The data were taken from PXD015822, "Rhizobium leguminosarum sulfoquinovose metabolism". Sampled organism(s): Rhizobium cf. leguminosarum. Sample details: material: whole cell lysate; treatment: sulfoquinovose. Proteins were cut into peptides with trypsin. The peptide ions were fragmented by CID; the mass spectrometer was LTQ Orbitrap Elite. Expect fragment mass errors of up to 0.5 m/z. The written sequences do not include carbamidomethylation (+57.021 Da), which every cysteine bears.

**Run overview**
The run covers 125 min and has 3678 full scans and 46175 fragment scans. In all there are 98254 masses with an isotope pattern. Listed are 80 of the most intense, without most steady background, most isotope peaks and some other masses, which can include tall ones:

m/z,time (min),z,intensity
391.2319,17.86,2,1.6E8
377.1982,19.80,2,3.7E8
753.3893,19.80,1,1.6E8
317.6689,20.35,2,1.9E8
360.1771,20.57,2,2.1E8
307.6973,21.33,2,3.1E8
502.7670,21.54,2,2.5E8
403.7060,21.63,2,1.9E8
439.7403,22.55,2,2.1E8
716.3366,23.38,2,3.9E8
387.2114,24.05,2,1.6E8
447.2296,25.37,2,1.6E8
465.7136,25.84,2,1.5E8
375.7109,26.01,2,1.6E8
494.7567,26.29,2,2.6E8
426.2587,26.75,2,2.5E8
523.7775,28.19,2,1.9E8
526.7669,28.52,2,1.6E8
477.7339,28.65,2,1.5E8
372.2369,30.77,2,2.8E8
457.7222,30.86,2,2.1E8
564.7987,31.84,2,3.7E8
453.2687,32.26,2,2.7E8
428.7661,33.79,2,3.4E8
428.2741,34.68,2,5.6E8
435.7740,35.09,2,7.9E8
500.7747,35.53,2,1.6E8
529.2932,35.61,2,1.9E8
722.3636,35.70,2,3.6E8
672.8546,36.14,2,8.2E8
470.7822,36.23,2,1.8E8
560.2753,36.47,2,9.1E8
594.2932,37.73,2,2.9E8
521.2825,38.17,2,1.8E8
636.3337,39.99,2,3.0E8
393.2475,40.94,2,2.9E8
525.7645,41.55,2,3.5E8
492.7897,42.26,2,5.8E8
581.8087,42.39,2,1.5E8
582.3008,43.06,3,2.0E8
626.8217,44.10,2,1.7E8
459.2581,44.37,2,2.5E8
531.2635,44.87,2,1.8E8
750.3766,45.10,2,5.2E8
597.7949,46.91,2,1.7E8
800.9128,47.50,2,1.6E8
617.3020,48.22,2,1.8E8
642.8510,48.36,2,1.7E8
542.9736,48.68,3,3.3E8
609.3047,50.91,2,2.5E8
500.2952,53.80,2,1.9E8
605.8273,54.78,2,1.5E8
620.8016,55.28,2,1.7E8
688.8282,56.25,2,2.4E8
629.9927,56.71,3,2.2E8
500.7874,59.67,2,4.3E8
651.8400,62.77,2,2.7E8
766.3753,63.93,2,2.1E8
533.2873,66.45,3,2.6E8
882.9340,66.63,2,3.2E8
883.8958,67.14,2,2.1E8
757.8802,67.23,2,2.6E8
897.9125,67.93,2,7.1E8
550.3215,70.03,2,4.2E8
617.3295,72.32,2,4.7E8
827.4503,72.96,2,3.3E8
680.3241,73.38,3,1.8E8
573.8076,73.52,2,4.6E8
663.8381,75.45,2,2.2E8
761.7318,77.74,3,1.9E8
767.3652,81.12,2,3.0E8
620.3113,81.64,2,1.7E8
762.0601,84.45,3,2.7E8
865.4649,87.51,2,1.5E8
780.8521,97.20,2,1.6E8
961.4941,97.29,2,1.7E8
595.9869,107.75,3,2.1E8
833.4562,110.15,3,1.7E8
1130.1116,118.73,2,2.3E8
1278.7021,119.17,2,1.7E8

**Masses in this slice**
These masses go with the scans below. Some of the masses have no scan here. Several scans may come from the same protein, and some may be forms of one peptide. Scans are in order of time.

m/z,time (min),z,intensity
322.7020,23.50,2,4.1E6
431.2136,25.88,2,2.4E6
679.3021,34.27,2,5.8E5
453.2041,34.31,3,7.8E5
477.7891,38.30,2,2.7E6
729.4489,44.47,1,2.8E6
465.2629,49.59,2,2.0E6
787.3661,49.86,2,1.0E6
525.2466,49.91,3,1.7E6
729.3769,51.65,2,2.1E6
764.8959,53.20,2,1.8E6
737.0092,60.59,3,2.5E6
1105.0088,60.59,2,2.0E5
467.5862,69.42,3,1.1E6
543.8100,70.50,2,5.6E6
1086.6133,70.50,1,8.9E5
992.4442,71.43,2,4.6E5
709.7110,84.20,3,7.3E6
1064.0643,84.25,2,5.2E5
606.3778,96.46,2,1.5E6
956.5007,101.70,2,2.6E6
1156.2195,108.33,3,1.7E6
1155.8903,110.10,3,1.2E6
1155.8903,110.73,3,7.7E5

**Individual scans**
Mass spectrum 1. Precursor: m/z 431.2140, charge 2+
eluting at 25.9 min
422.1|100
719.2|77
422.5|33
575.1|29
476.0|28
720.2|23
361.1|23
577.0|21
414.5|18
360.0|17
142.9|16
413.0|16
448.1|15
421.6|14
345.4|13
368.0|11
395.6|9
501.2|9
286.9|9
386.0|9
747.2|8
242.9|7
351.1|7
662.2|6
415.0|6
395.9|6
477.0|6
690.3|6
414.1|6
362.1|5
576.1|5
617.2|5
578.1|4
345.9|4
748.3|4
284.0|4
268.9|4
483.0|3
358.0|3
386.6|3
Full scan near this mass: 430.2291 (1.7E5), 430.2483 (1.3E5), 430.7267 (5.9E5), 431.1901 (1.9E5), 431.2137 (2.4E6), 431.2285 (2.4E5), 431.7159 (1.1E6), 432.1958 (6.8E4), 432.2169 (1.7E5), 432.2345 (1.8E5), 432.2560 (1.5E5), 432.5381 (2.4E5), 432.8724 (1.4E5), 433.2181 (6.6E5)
Ion assignments: [(361.1, "y2"), (476.0, "y3"), (575.1, "y4"), (662.2, "y5"), (719.2, "y6"), (360.0, "y6++"), (395.6, "y7++"), (142.9, "b2"), (286.9, "b4"), (386.0, "b5"), (501.2, "b6"), (386.6, "y7-H2O++"), (268.9, "b4-H2O"), (368.0, "b5-H2O"), (483.0, "b6-H2O"), (358.0, "a5"), (422.1, "prec-H2O++"), (362.1, "y2 M+1"), (477.0, "y3 M+1"), (576.1, "y4 M+1"), (720.2, "y6 M+1")]
Sequence: AAGSVDWR
Reliability: secure, 99%
From: Mannose-6-phosphate isomerase (A4A59_05380, A0A154I7G5, Rhizobium leguminosarum)

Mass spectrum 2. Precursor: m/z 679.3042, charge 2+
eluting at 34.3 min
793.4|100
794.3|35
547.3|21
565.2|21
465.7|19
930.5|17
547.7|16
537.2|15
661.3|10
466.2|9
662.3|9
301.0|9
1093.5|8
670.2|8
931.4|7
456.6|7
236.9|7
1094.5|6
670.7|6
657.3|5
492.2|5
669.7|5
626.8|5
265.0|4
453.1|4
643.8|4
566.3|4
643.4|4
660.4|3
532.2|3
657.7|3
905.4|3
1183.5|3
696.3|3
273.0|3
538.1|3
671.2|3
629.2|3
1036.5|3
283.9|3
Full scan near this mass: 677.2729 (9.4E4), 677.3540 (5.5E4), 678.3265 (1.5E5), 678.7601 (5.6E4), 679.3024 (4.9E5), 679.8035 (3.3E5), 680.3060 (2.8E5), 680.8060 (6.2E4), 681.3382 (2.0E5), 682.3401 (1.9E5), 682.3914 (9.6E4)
Ion assignments: [(453.1, "y3"), (696.3, "y5"), (793.4, "y6"), (930.5, "y7"), (465.7, "y7++"), (1093.5, "y8"), (547.7, "y8++"), (265.0, "b2"), (565.2, "b4"), (905.4, "b7"), (1036.5, "b8"), (1183.5, "b9"), (537.2, "a4"), (670.2, "prec-H2O++"), (566.3, "b4 M+1"), (794.3, "y6 M+1"), (931.4, "y7 M+1"), (1094.5, "y8 M+1")]
Sequence: TYYHPNEMFR
Reliability: secure, 99%
From: Mannose-6-phosphate isomerase (A4A59_05380, A0A154I7G5, Rhizobium leguminosarum)

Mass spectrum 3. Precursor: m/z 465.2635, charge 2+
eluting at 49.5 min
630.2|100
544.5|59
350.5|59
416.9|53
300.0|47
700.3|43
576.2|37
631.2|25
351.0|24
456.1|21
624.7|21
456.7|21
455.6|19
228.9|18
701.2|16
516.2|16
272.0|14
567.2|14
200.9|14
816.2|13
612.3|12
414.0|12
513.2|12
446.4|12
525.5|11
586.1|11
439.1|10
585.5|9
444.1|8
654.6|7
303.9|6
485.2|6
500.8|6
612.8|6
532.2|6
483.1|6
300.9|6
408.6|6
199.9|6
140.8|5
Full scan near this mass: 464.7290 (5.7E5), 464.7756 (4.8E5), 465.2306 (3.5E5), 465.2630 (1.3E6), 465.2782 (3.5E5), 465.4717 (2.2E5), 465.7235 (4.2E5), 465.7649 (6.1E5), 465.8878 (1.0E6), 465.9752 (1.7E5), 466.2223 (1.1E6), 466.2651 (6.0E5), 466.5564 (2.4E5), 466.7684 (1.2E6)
Ion assignments: [(303.9, "y2"), (516.2, "y4"), (630.2, "y5"), (816.2, "y6"), (408.6, "y6++"), (300.0, "b2"), (414.0, "b3"), (513.2, "b4"), (612.3, "y5-H2O"), (272.0, "a2"), (485.2, "a4"), (456.1, "prec-H2O++"), (631.2, "y5 M+1")]
Sequence: IWNVIER
Reliability: secure, 99%
From: Mannose-6-phosphate isomerase (A4A59_05380, A0A154I7G5, Rhizobium leguminosarum)

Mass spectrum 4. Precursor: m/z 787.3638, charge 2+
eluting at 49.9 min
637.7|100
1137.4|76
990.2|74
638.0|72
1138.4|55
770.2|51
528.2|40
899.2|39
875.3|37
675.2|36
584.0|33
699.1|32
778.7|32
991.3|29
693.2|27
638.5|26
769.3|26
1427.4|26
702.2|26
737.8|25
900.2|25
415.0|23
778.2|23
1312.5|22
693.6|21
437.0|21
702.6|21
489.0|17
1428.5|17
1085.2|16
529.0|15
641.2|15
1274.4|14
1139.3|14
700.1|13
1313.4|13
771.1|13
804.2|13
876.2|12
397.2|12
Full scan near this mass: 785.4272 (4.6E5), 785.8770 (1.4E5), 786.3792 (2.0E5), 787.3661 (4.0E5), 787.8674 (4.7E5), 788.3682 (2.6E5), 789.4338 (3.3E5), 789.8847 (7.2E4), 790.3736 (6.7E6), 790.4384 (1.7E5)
Ion assignments: [(489.0, "y4"), (675.2, "y5"), (804.2, "y6"), (875.3, "y7"), (990.2, "y8"), (1137.4, "y9"), (1274.4, "y10"), (637.7, "y10++"), (702.2, "y11++"), (737.8, "y12++"), (437.0, "b4"), (584.0, "b5"), (699.1, "b6"), (770.2, "b7"), (899.2, "b8"), (1085.2, "b9"), (1312.5, "b11"), (1427.4, "b12"), (693.2, "y11-H2O++"), (778.7, "prec-H2O++"), (700.1, "b6 M+1"), (771.1, "b7 M+1"), (876.2, "y7 M+1"), (900.2, "b8 M+1"), (991.3, "y8 M+1"), (1138.4, "y9 M+1"), (1313.4, "b11 M+1"), (1428.5, "b12 M+1")]
Sequence: VAEHFDAEWNLDK
Reliability: secure, 99%
From: Mannose-6-phosphate isomerase (A4A59_05380, A0A154I7G5, Rhizobium leguminosarum)

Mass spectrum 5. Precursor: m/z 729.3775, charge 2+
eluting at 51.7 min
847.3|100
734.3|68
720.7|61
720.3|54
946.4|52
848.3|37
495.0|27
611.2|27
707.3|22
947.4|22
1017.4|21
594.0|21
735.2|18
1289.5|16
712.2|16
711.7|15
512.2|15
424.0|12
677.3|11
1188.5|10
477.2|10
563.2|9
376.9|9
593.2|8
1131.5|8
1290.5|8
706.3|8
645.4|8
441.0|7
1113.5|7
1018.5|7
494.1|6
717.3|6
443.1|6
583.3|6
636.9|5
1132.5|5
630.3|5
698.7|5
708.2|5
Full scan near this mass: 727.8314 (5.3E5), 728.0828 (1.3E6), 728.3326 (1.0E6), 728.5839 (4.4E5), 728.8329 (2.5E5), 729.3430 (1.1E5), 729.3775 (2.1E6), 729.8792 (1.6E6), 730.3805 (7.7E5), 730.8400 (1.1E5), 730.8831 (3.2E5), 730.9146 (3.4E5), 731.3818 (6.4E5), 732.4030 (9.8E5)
Ion assignments: [(563.2, "y4"), (677.3, "y5"), (734.3, "y6"), (847.3, "y7"), (946.4, "y8"), (1017.4, "y9"), (1131.5, "y10"), (1188.5, "y11"), (1289.5, "y12"), (645.4, "y12++"), (441.0, "b5"), (512.2, "b6"), (611.2, "b7"), (717.3, "y6-NH3"), (1113.5, "y10-H2O"), (424.0, "b5-NH3"), (494.1, "b6-H2O"), (495.0, "b6-NH3"), (593.2, "b7-H2O"), (706.3, "b8-H2O"), (707.3, "b8-NH3"), (720.3, "prec-H2O++"), (708.2, "b8-NH3 M+1"), (735.2, "y6 M+1"), (848.3, "y7 M+1"), (947.4, "y8 M+1"), (1018.5, "y9 M+1"), (1132.5, "y10 M+1"), (1290.5, "y12 M+1")]
Sequence: PATGNAVLGNWTTR
Reliability: secure, 99%
From: Mannose-6-phosphate isomerase (A4A59_05380, A0A154I7G5, Rhizobium leguminosarum)

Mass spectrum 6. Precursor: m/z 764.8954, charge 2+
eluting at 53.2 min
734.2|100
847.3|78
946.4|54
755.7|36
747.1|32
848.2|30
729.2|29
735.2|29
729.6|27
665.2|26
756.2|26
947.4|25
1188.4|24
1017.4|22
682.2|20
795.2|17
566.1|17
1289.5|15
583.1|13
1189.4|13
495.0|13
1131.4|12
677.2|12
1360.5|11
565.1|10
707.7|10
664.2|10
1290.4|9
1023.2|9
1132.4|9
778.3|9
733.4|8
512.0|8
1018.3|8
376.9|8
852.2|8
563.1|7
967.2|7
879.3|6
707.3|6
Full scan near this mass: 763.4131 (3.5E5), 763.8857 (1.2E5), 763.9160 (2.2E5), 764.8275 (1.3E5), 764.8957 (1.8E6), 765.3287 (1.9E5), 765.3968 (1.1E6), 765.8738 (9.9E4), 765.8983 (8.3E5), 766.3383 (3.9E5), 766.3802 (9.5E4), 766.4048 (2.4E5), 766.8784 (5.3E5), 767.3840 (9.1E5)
Against scan 5, this peptide measures about 71.04 Da heavier. The peaks in common include that scan's y5, y6, y7, y8, y9, y10, y11 and y12. Shifted by that mass: scan 5's b5 to 512.0 (b6 here), b6 to 583.1 (b7 here), b7 to 682.2 (b8 here).
Ion assignments: [(376.9, "y3"), (563.1, "y4"), (677.2, "y5"), (734.2, "y6"), (847.3, "y7"), (946.4, "y8"), (1017.4, "y9"), (1131.4, "y10"), (1188.4, "y11"), (1289.5, "y12"), (1360.5, "y13"), (729.2, "y14++"), (512.0, "b6"), (583.1, "b7"), (682.2, "b8"), (795.2, "b9"), (852.2, "b10"), (495.0, "b6-NH3"), (565.1, "b7-H2O"), (664.2, "b8-H2O"), (665.2, "b8-NH3"), (778.3, "b9-NH3"), (566.1, "b7-NH3 or y10++"), (755.7, "prec-H2O++"), (735.2, "y6 M+1"), (848.2, "y7 M+1"), (947.4, "y8 M+1"), (1018.3, "y9 M+1"), (1132.4, "y10 M+1"), (1189.4, "y11 M+1"), (1290.4, "y12 M+1")]
Sequence: APATGNAVLGNWTTR
Reliability: secure, 99%
From: Mannose-6-phosphate isomerase (A4A59_05380, A0A154I7G5, Rhizobium leguminosarum)

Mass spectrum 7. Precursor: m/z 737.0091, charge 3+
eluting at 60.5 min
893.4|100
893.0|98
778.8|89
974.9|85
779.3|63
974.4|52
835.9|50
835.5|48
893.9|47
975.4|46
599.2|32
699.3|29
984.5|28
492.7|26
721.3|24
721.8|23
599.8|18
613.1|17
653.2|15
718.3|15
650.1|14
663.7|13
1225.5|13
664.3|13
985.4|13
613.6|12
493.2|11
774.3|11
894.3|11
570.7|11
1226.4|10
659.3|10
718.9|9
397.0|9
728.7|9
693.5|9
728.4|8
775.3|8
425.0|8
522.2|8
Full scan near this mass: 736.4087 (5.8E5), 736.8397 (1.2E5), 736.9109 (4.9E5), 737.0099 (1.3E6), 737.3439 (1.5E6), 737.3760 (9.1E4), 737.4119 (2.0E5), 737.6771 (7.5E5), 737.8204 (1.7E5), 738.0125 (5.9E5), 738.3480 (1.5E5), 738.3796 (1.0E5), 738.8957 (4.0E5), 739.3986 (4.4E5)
Ion assignments: [(659.3, "y6"), (774.3, "y7"), (984.5, "y9"), (492.7, "y9++"), (570.7, "y10++"), (599.2, "y11++"), (663.7, "y12++"), (721.3, "y13++"), (778.8, "y14++"), (835.9, "y15++"), (893.4, "y16++"), (974.9, "y17++"), (650.1, "y17+++"), (699.3, "y18+++"), (425.0, "b4"), (653.2, "b6"), (1225.5, "b11"), (613.1, "b11++"), (522.2, "b5-H2O"), (718.3, "b13++ or y19+++"), (985.4, "y9 M+1"), (1226.4, "b11 M+1")]
Sequence: GGFYDLDDEGRPLDAEGQVR
Reliability: secure, 99%
From: Mannose-6-phosphate isomerase (A4A59_05380, A0A154I7G5, Rhizobium leguminosarum)

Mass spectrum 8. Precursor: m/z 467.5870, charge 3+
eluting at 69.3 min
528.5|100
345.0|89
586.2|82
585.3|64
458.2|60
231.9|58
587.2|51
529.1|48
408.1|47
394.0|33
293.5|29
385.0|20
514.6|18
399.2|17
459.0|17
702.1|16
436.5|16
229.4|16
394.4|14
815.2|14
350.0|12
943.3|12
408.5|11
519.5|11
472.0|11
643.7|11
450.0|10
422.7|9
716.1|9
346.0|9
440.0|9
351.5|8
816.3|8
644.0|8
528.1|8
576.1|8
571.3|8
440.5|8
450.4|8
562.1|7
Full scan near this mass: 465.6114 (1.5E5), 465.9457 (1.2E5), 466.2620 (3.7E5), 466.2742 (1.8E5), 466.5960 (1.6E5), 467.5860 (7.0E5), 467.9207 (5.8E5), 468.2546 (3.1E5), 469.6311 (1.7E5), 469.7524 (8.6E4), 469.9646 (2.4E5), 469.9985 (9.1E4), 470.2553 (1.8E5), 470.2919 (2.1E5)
Ion assignments: [(231.9, "y2"), (345.0, "y3"), (458.2, "y4"), (229.4, "y4++"), (529.1, "y5"), (586.2, "y6"), (293.5, "y6++"), (350.0, "y7++"), (394.0, "y8++"), (702.1, "b6"), (351.5, "b6++"), (815.2, "b7"), (408.1, "b7++"), (436.5, "b8++"), (943.3, "b9"), (472.0, "b9++"), (528.5, "b10++"), (585.3, "b11++"), (450.0, "b4-H2O"), (399.2, "b7-H2O++"), (576.1, "b11-H2O++"), (440.0, "a4 or y4-H2O"), (459.0, "y4 M+1"), (816.3, "b7 M+1")]
Sequence: AVHCFSIGALLGR
Reliability: secure, 99%
From: Mannose-6-phosphate isomerase (A4A59_05380, A0A154I7G5, Rhizobium leguminosarum)

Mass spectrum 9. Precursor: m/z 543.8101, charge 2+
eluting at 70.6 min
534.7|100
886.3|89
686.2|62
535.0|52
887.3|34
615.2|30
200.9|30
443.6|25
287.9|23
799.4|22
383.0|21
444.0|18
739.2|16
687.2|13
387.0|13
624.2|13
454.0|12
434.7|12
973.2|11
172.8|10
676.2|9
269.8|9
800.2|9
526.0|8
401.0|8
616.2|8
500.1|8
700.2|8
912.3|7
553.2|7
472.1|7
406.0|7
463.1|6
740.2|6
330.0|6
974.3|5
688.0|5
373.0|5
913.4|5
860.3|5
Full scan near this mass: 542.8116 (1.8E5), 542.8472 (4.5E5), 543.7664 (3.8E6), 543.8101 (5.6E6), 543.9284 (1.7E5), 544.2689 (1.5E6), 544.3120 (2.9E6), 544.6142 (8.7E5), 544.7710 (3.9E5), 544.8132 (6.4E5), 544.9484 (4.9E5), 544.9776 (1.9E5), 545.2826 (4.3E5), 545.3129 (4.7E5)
Ion assignments: [(387.0, "y3"), (500.1, "y4"), (615.2, "y5"), (686.2, "y6"), (799.4, "y7"), (886.3, "y8"), (443.6, "y8++"), (200.9, "b2"), (401.0, "b4"), (472.1, "b5"), (700.2, "b7"), (912.3, "b9"), (434.7, "y8-H2O++"), (269.8, "b3-H2O"), (383.0, "b4-H2O"), (454.0, "b5-H2O"), (172.8, "a2"), (373.0, "a4"), (287.9, "b3 or y2"), (534.7, "prec-H2O++"), (616.2, "y5 M+1"), (687.2, "y6 M+1"), (800.2, "y7 M+1"), (887.3, "y8 M+1"), (913.4, "b9 M+1")]
Sequence: AESIADLVIR
Reliability: secure, 99%
From: Mannose-6-phosphate isomerase (A4A59_05380, A0A154I7G5, Rhizobium leguminosarum)

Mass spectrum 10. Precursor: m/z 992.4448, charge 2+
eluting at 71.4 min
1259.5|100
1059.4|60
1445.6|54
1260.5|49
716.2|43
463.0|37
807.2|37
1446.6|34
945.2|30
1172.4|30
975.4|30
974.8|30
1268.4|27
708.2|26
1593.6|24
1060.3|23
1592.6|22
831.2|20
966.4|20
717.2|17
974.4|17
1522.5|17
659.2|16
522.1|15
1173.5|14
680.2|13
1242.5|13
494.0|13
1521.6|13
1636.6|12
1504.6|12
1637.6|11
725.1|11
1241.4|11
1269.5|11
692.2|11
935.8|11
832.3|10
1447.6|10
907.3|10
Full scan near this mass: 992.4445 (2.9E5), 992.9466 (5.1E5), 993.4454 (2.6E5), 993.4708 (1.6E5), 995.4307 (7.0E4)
Ion assignments: [(463.0, "y4"), (659.2, "y6"), (716.2, "y7"), (831.2, "y8"), (945.2, "y9"), (1059.4, "y10"), (1172.4, "y11"), (1259.5, "y12"), (1445.6, "y13"), (1592.6, "y14"), (935.8, "y17++"), (725.1, "b6"), (1268.4, "b11"), (1521.6, "b14"), (1636.6, "b15"), (1241.4, "y12-H2O"), (1242.5, "y12-NH3"), (522.1, "b5-NH3"), (708.2, "b6-NH3"), (907.3, "b8-H2O"), (1504.6, "b14-NH3"), (717.2, "y7 M+1"), (832.3, "y8 M+1"), (1060.3, "y10 M+1"), (1173.5, "y11 M+1"), (1260.5, "y12 M+1"), (1269.5, "b11 M+1"), (1446.6, "y13 M+1"), (1593.6, "y14 M+1"), (1637.6, "b15 M+1")]
Sequence: NGGYFWSLNNDGPVDSNK
Reliability: secure, 98%
From: Mannose-6-phosphate isomerase (A4A59_05380, A0A154I7G5, Rhizobium leguminosarum)

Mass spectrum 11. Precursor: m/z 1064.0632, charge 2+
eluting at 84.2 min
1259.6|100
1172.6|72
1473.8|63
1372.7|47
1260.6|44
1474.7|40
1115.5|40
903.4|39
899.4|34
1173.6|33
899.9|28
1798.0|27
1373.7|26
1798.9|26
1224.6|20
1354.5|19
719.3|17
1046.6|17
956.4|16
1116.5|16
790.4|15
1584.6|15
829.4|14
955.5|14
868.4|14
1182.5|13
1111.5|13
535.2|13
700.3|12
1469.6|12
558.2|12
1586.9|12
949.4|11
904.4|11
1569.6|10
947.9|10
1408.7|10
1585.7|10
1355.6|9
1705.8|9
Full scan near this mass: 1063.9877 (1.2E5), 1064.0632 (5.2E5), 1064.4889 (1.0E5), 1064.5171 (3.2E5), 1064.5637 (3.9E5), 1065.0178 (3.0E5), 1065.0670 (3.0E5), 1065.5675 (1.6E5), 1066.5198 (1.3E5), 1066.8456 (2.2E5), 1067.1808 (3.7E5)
Ion assignments: [(535.2, "y4"), (719.3, "y6"), (790.4, "y7"), (903.4, "y8"), (1115.5, "y10"), (558.2, "y10++"), (1172.6, "y11"), (1259.6, "y12"), (1372.7, "y13"), (1473.8, "y14"), (1586.9, "y15"), (1798.0, "y17"), (899.4, "y17++"), (956.4, "y18++"), (868.4, "b8"), (955.5, "b9"), (1224.6, "b12"), (1408.7, "b14"), (1705.8, "b17"), (904.4, "y8 M+1"), (1116.5, "y10 M+1"), (1173.6, "y11 M+1"), (1260.6, "y12 M+1"), (1373.7, "y13 M+1"), (1474.7, "y14 M+1"), (1798.9, "y17 M+1")]
Sequence: SKNPNLTLSGPDLAALLCSR
Reliability: secure, 99%
From: Protein phosphotransferase ChpT (chpT, A0A2K9Z7Q5, Rhizobium leguminosarum)

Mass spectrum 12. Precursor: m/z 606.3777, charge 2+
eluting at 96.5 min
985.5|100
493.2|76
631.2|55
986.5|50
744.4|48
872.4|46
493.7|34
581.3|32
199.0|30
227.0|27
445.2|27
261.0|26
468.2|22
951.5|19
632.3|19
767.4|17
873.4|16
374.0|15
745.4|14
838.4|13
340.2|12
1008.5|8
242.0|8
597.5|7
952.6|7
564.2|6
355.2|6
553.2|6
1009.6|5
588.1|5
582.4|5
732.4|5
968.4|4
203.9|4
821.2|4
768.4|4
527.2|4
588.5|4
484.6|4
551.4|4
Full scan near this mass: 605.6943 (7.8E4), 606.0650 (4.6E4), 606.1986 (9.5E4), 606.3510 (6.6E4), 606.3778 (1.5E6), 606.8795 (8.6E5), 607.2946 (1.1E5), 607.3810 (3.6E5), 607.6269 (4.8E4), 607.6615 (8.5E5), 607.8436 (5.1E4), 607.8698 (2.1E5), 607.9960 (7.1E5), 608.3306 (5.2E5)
Ion assignments: [(203.9, "y2"), (261.0, "y3"), (374.0, "y4"), (445.2, "y5"), (631.2, "y6"), (744.4, "y7"), (872.4, "y8"), (985.5, "y9"), (493.2, "y9++"), (227.0, "b2"), (340.2, "b3"), (468.2, "b4"), (581.3, "b5"), (767.4, "b6"), (838.4, "b7"), (951.5, "b8"), (1008.5, "b9"), (968.4, "y9-NH3"), (564.2, "b5-NH3"), (821.2, "b7-NH3"), (199.0, "a2"), (553.2, "a5"), (582.4, "b5 M+1"), (632.3, "y6 M+1"), (745.4, "y7 M+1"), (768.4, "b6 M+1"), (873.4, "y8 M+1"), (952.6, "b8 M+1"), (986.5, "y9 M+1"), (1009.6, "b9 M+1")]
Sequence: LILQLWALGGK
Reliability: secure, 99%
From: Mannose-6-phosphate isomerase (A4A59_05380, A0A154I7G5, Rhizobium leguminosarum)

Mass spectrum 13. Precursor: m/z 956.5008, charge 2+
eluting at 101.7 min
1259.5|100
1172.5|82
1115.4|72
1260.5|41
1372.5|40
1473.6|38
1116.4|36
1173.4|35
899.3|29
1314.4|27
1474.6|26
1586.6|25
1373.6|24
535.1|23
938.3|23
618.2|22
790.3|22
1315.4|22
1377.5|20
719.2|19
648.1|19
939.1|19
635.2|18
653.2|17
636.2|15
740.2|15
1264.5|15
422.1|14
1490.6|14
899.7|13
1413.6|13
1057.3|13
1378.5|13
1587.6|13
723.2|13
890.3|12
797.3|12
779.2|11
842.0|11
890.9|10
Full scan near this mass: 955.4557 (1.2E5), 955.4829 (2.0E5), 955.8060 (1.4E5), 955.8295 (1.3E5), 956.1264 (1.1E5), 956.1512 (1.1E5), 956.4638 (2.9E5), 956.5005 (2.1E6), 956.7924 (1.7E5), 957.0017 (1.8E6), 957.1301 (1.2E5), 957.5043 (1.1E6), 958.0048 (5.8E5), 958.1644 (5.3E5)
Relative to scan 11, the neutral mass is about 215.12 Da lighter. Shared peaks include that scan's y7, y10, y11, y12, y13, y14, y15 and y17++. Shifted by that mass: scan 11's b8 to 653.2 (b6 here), b9 to 740.2 (b7 here), b17 to 1490.6 (b15 here).
Ion assignments: [(535.1, "y4"), (648.1, "y5"), (719.2, "y6"), (790.3, "y7"), (1115.4, "y10"), (1172.5, "y11"), (1259.5, "y12"), (1372.5, "y13"), (1473.6, "y14"), (1586.6, "y15"), (899.3, "y17++"), (653.2, "b6"), (740.2, "b7"), (797.3, "b8"), (1264.5, "b13"), (1377.5, "b14"), (1490.6, "b15"), (842.0, "y16-H2O++"), (890.3, "y17-H2O++"), (635.2, "b6-H2O"), (723.2, "b7-NH3"), (779.2, "b8-H2O"), (422.1, "y3 or b4-NH3"), (1116.4, "y10 M+1"), (1173.4, "y11 M+1"), (1260.5, "y12 M+1"), (1373.6, "y13 M+1"), (1378.5, "b14 M+1"), (1474.6, "y14 M+1"), (1587.6, "y15 M+1")]
Sequence: NPNLTLSGPDLAALLCSR
Reliability: secure, 99%
From: Protein phosphotransferase ChpT (chpT, A0A2K9Z7Q5, Rhizobium leguminosarum)

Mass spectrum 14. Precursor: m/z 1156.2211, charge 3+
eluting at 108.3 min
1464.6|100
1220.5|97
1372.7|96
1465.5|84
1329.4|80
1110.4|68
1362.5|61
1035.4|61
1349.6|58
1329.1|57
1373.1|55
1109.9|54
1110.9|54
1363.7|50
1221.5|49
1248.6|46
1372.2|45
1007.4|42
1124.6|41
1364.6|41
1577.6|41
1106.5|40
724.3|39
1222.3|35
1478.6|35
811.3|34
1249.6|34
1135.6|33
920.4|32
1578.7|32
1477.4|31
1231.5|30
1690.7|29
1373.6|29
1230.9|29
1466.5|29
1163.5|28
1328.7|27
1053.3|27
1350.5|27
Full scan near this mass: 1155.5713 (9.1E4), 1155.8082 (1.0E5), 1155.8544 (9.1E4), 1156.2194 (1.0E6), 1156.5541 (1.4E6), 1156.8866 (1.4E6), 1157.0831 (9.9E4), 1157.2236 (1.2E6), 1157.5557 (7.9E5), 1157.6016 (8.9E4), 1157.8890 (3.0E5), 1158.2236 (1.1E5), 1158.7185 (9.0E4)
Ion assignments: [(920.4, "y8"), (1035.4, "y9"), (1106.5, "y10"), (1163.5, "y11"), (1220.5, "y12"), (1349.6, "y13"), (1464.6, "y14"), (1577.6, "y15"), (1690.7, "y16"), (1053.3, "y20++"), (1110.4, "y21++"), (1230.9, "y24++"), (1329.1, "y26++"), (1372.2, "y27++"), (1478.6, "y29++"), (724.3, "b6"), (811.3, "b7"), (1007.4, "b9"), (1135.6, "b11"), (1248.6, "b12"), (1362.5, "b13"), (1221.5, "y12 M+1"), (1249.6, "b12 M+1"), (1350.5, "y13 M+1"), (1363.7, "b13 M+1"), (1465.5, "y14 M+1"), (1578.7, "y15 M+1")]
Sequence: VCHDVISPVGAINN(+0.98)GLELLDEGGADSDAMDLIR
Reliability: favoured, 75%
Alternatives: VCHDVISPVGAIN(+0.98)NGLELLDEGGADSDAMDLIR, outside chance, 10%; another sequence or form, outside chance, 15%
Too few site-determining ions to place the modification firmly.
From: Protein phosphotransferase ChpT (chpT, A0A2K9Z7Q5, Rhizobium leguminosarum)

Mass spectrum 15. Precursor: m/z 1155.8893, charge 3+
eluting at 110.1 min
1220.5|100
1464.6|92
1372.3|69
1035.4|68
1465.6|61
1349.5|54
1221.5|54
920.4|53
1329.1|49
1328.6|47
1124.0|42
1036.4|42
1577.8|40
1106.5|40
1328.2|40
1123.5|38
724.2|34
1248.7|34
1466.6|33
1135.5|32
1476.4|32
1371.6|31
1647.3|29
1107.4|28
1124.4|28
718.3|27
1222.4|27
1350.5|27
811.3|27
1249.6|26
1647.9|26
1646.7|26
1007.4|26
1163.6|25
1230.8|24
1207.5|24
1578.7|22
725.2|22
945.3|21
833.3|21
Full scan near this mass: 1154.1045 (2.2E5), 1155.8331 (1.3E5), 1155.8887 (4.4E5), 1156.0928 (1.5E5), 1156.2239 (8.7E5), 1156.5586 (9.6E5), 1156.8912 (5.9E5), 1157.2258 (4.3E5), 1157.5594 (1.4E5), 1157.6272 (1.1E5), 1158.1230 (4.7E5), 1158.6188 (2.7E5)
Ion assignments: [(718.3, "y6"), (833.3, "y7"), (920.4, "y8"), (1035.4, "y9"), (1106.5, "y10"), (1163.6, "y11"), (1220.5, "y12"), (1349.5, "y13"), (1464.6, "y14"), (1577.8, "y15"), (1328.6, "y26++"), (1371.6, "y27++"), (724.2, "b6"), (811.3, "b7"), (1007.4, "b9"), (1135.5, "b11"), (1248.7, "b12"), (945.3, "b18++"), (1124.0, "b21++"), (1207.5, "b24-NH3++ or b24-H2O++"), (1646.7, "b16 or b32++"), (1036.4, "y9 M+1"), (1107.4, "y10 M+1"), (1221.5, "y12 M+1"), (1249.6, "b12 M+1"), (1350.5, "y13 M+1"), (1465.6, "y14 M+1"), (1578.7, "y15 M+1")]
Sequence: VCHDVISPVGAINNGLELLDEGGADSDAMDLIR
Reliability: secure, 98%
From: Protein phosphotransferase ChpT (chpT, A0A2K9Z7Q5, Rhizobium leguminosarum)

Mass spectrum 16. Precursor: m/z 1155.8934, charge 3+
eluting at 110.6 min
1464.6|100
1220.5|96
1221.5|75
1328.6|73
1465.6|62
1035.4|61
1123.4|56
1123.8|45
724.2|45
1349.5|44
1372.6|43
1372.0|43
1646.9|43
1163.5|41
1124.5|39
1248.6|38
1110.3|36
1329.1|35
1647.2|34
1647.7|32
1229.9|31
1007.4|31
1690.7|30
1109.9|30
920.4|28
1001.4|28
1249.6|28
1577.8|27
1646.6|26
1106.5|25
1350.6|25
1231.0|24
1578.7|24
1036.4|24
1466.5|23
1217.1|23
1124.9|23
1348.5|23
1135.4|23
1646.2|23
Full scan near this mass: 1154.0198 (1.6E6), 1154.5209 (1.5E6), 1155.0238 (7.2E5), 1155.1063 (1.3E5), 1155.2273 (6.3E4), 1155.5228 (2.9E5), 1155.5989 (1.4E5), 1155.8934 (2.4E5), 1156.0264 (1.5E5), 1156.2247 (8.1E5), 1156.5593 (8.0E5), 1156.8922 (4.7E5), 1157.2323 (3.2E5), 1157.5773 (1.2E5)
The same precursor as scan 15. The peaks in common include scan 15's y10, y11, y12, y13, y14, y15, y26++ and y27++.
Ion assignments: [(920.4, "y8"), (1035.4, "y9"), (1106.5, "y10"), (1163.5, "y11"), (1220.5, "y12"), (1349.5, "y13"), (1464.6, "y14"), (1577.8, "y15"), (1690.7, "y16"), (1109.9, "y21++"), (1229.9, "y24++"), (1328.6, "y26++"), (1372.0, "y27++"), (724.2, "b6"), (1007.4, "b9"), (1135.4, "b11"), (1248.6, "b12"), (1001.4, "b19++"), (1123.4, "b21++"), (1646.2, "b32++"), (1036.4, "y9 M+1"), (1221.5, "y12 M+1"), (1249.6, "b12 M+1"), (1350.6, "y13 M+1"), (1465.6, "y14 M+1"), (1578.7, "y15 M+1")]
Sequence: VCHDVISPVGAINNGLELLDEGGADSDAMDLIR
Reliability: favoured, 75%
Alternatives: VCHDVISPVGAINNGLELLDEGGADADAM(+15.99)DLIR, outside chance, 20%
The fragments do not clearly separate these candidates.
From: Protein phosphotransferase ChpT (chpT, A0A2K9Z7Q5, Rhizobium leguminosarum), if the peptide is right

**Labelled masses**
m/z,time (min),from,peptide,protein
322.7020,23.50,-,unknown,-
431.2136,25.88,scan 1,AAGSVDWR,Mannose-6-phosphate isomerase (A0A154I7G5)
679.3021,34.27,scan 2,TYYHPNEMFR,Mannose-6-phosphate isomerase (A0A154I7G5)
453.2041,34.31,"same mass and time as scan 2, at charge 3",TYYHPNEMFR,Mannose-6-phosphate isomerase (A0A154I7G5)
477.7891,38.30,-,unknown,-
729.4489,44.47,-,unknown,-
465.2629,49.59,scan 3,IWNVIER,Mannose-6-phosphate isomerase (A0A154I7G5)
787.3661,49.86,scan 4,VAEHFDAEWNLDK,Mannose-6-phosphate isomerase (A0A154I7G5)
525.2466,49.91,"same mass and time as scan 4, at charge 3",VAEHFDAEWNLDK,Mannose-6-phosphate isomerase (A0A154I7G5)
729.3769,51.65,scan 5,PATGNAVLGNWTTR,Mannose-6-phosphate isomerase (A0A154I7G5)
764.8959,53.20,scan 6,APATGNAVLGNWTTR,Mannose-6-phosphate isomerase (A0A154I7G5)
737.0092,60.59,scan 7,GGFYDLDDEGRPLDAEGQVR,Mannose-6-phosphate isomerase (A0A154I7G5)
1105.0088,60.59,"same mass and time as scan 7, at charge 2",GGFYDLDDEGRPLDAEGQVR,Mannose-6-phosphate isomerase (A0A154I7G5)
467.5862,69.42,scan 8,AVHCFSIGALLGR,Mannose-6-phosphate isomerase (A0A154I7G5)
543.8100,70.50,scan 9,AESIADLVIR,Mannose-6-phosphate isomerase (A0A154I7G5)
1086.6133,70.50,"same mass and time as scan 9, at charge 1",AESIADLVIR,Mannose-6-phosphate isomerase (A0A154I7G5)
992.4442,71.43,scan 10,NGGYFWSLNNDGPVDSNK,Mannose-6-phosphate isomerase (A0A154I7G5)
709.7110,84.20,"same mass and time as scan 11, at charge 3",SKNPNLTLSGPDLAALLCSR,chpT
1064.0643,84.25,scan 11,SKNPNLTLSGPDLAALLCSR,chpT
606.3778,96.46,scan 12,LILQLWALGGK,Mannose-6-phosphate isomerase (A0A154I7G5)
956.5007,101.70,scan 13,NPNLTLSGPDLAALLCSR,chpT
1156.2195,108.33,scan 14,VCHDVISPVGAINN(+0.98)GLELLDEGGADSDAMDLIR (site uncertain),chpT
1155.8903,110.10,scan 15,VCHDVISPVGAINNGLELLDEGGADSDAMDLIR,chpT
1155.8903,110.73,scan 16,VCHDVISPVGAINNGLELLDEGGADSDAMDLIR (uncertain),"chpT, if the peptide is right"

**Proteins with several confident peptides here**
- Scans 1, 2, 3, 4, 5, 6, 7, 8, 9, 10 and 12: 11 peptides of Mannose-6-phosphate isomerase (A4A59_05380, A0A154I7G5, Rhizobium leguminosarum). These scans cover residues 2-16, 43-62, 70-82, 105-122, 213-222, 224-254, 269-279 and 353-359 of its 419 residues.
- Scans 11, 13, 14 and 15: 3 peptides of Protein phosphotransferase ChpT (chpT, A0A2K9Z7Q5, Rhizobium leguminosarum). These scans cover residues 2-54 of its 215 residues. Scan 16 may belong here too.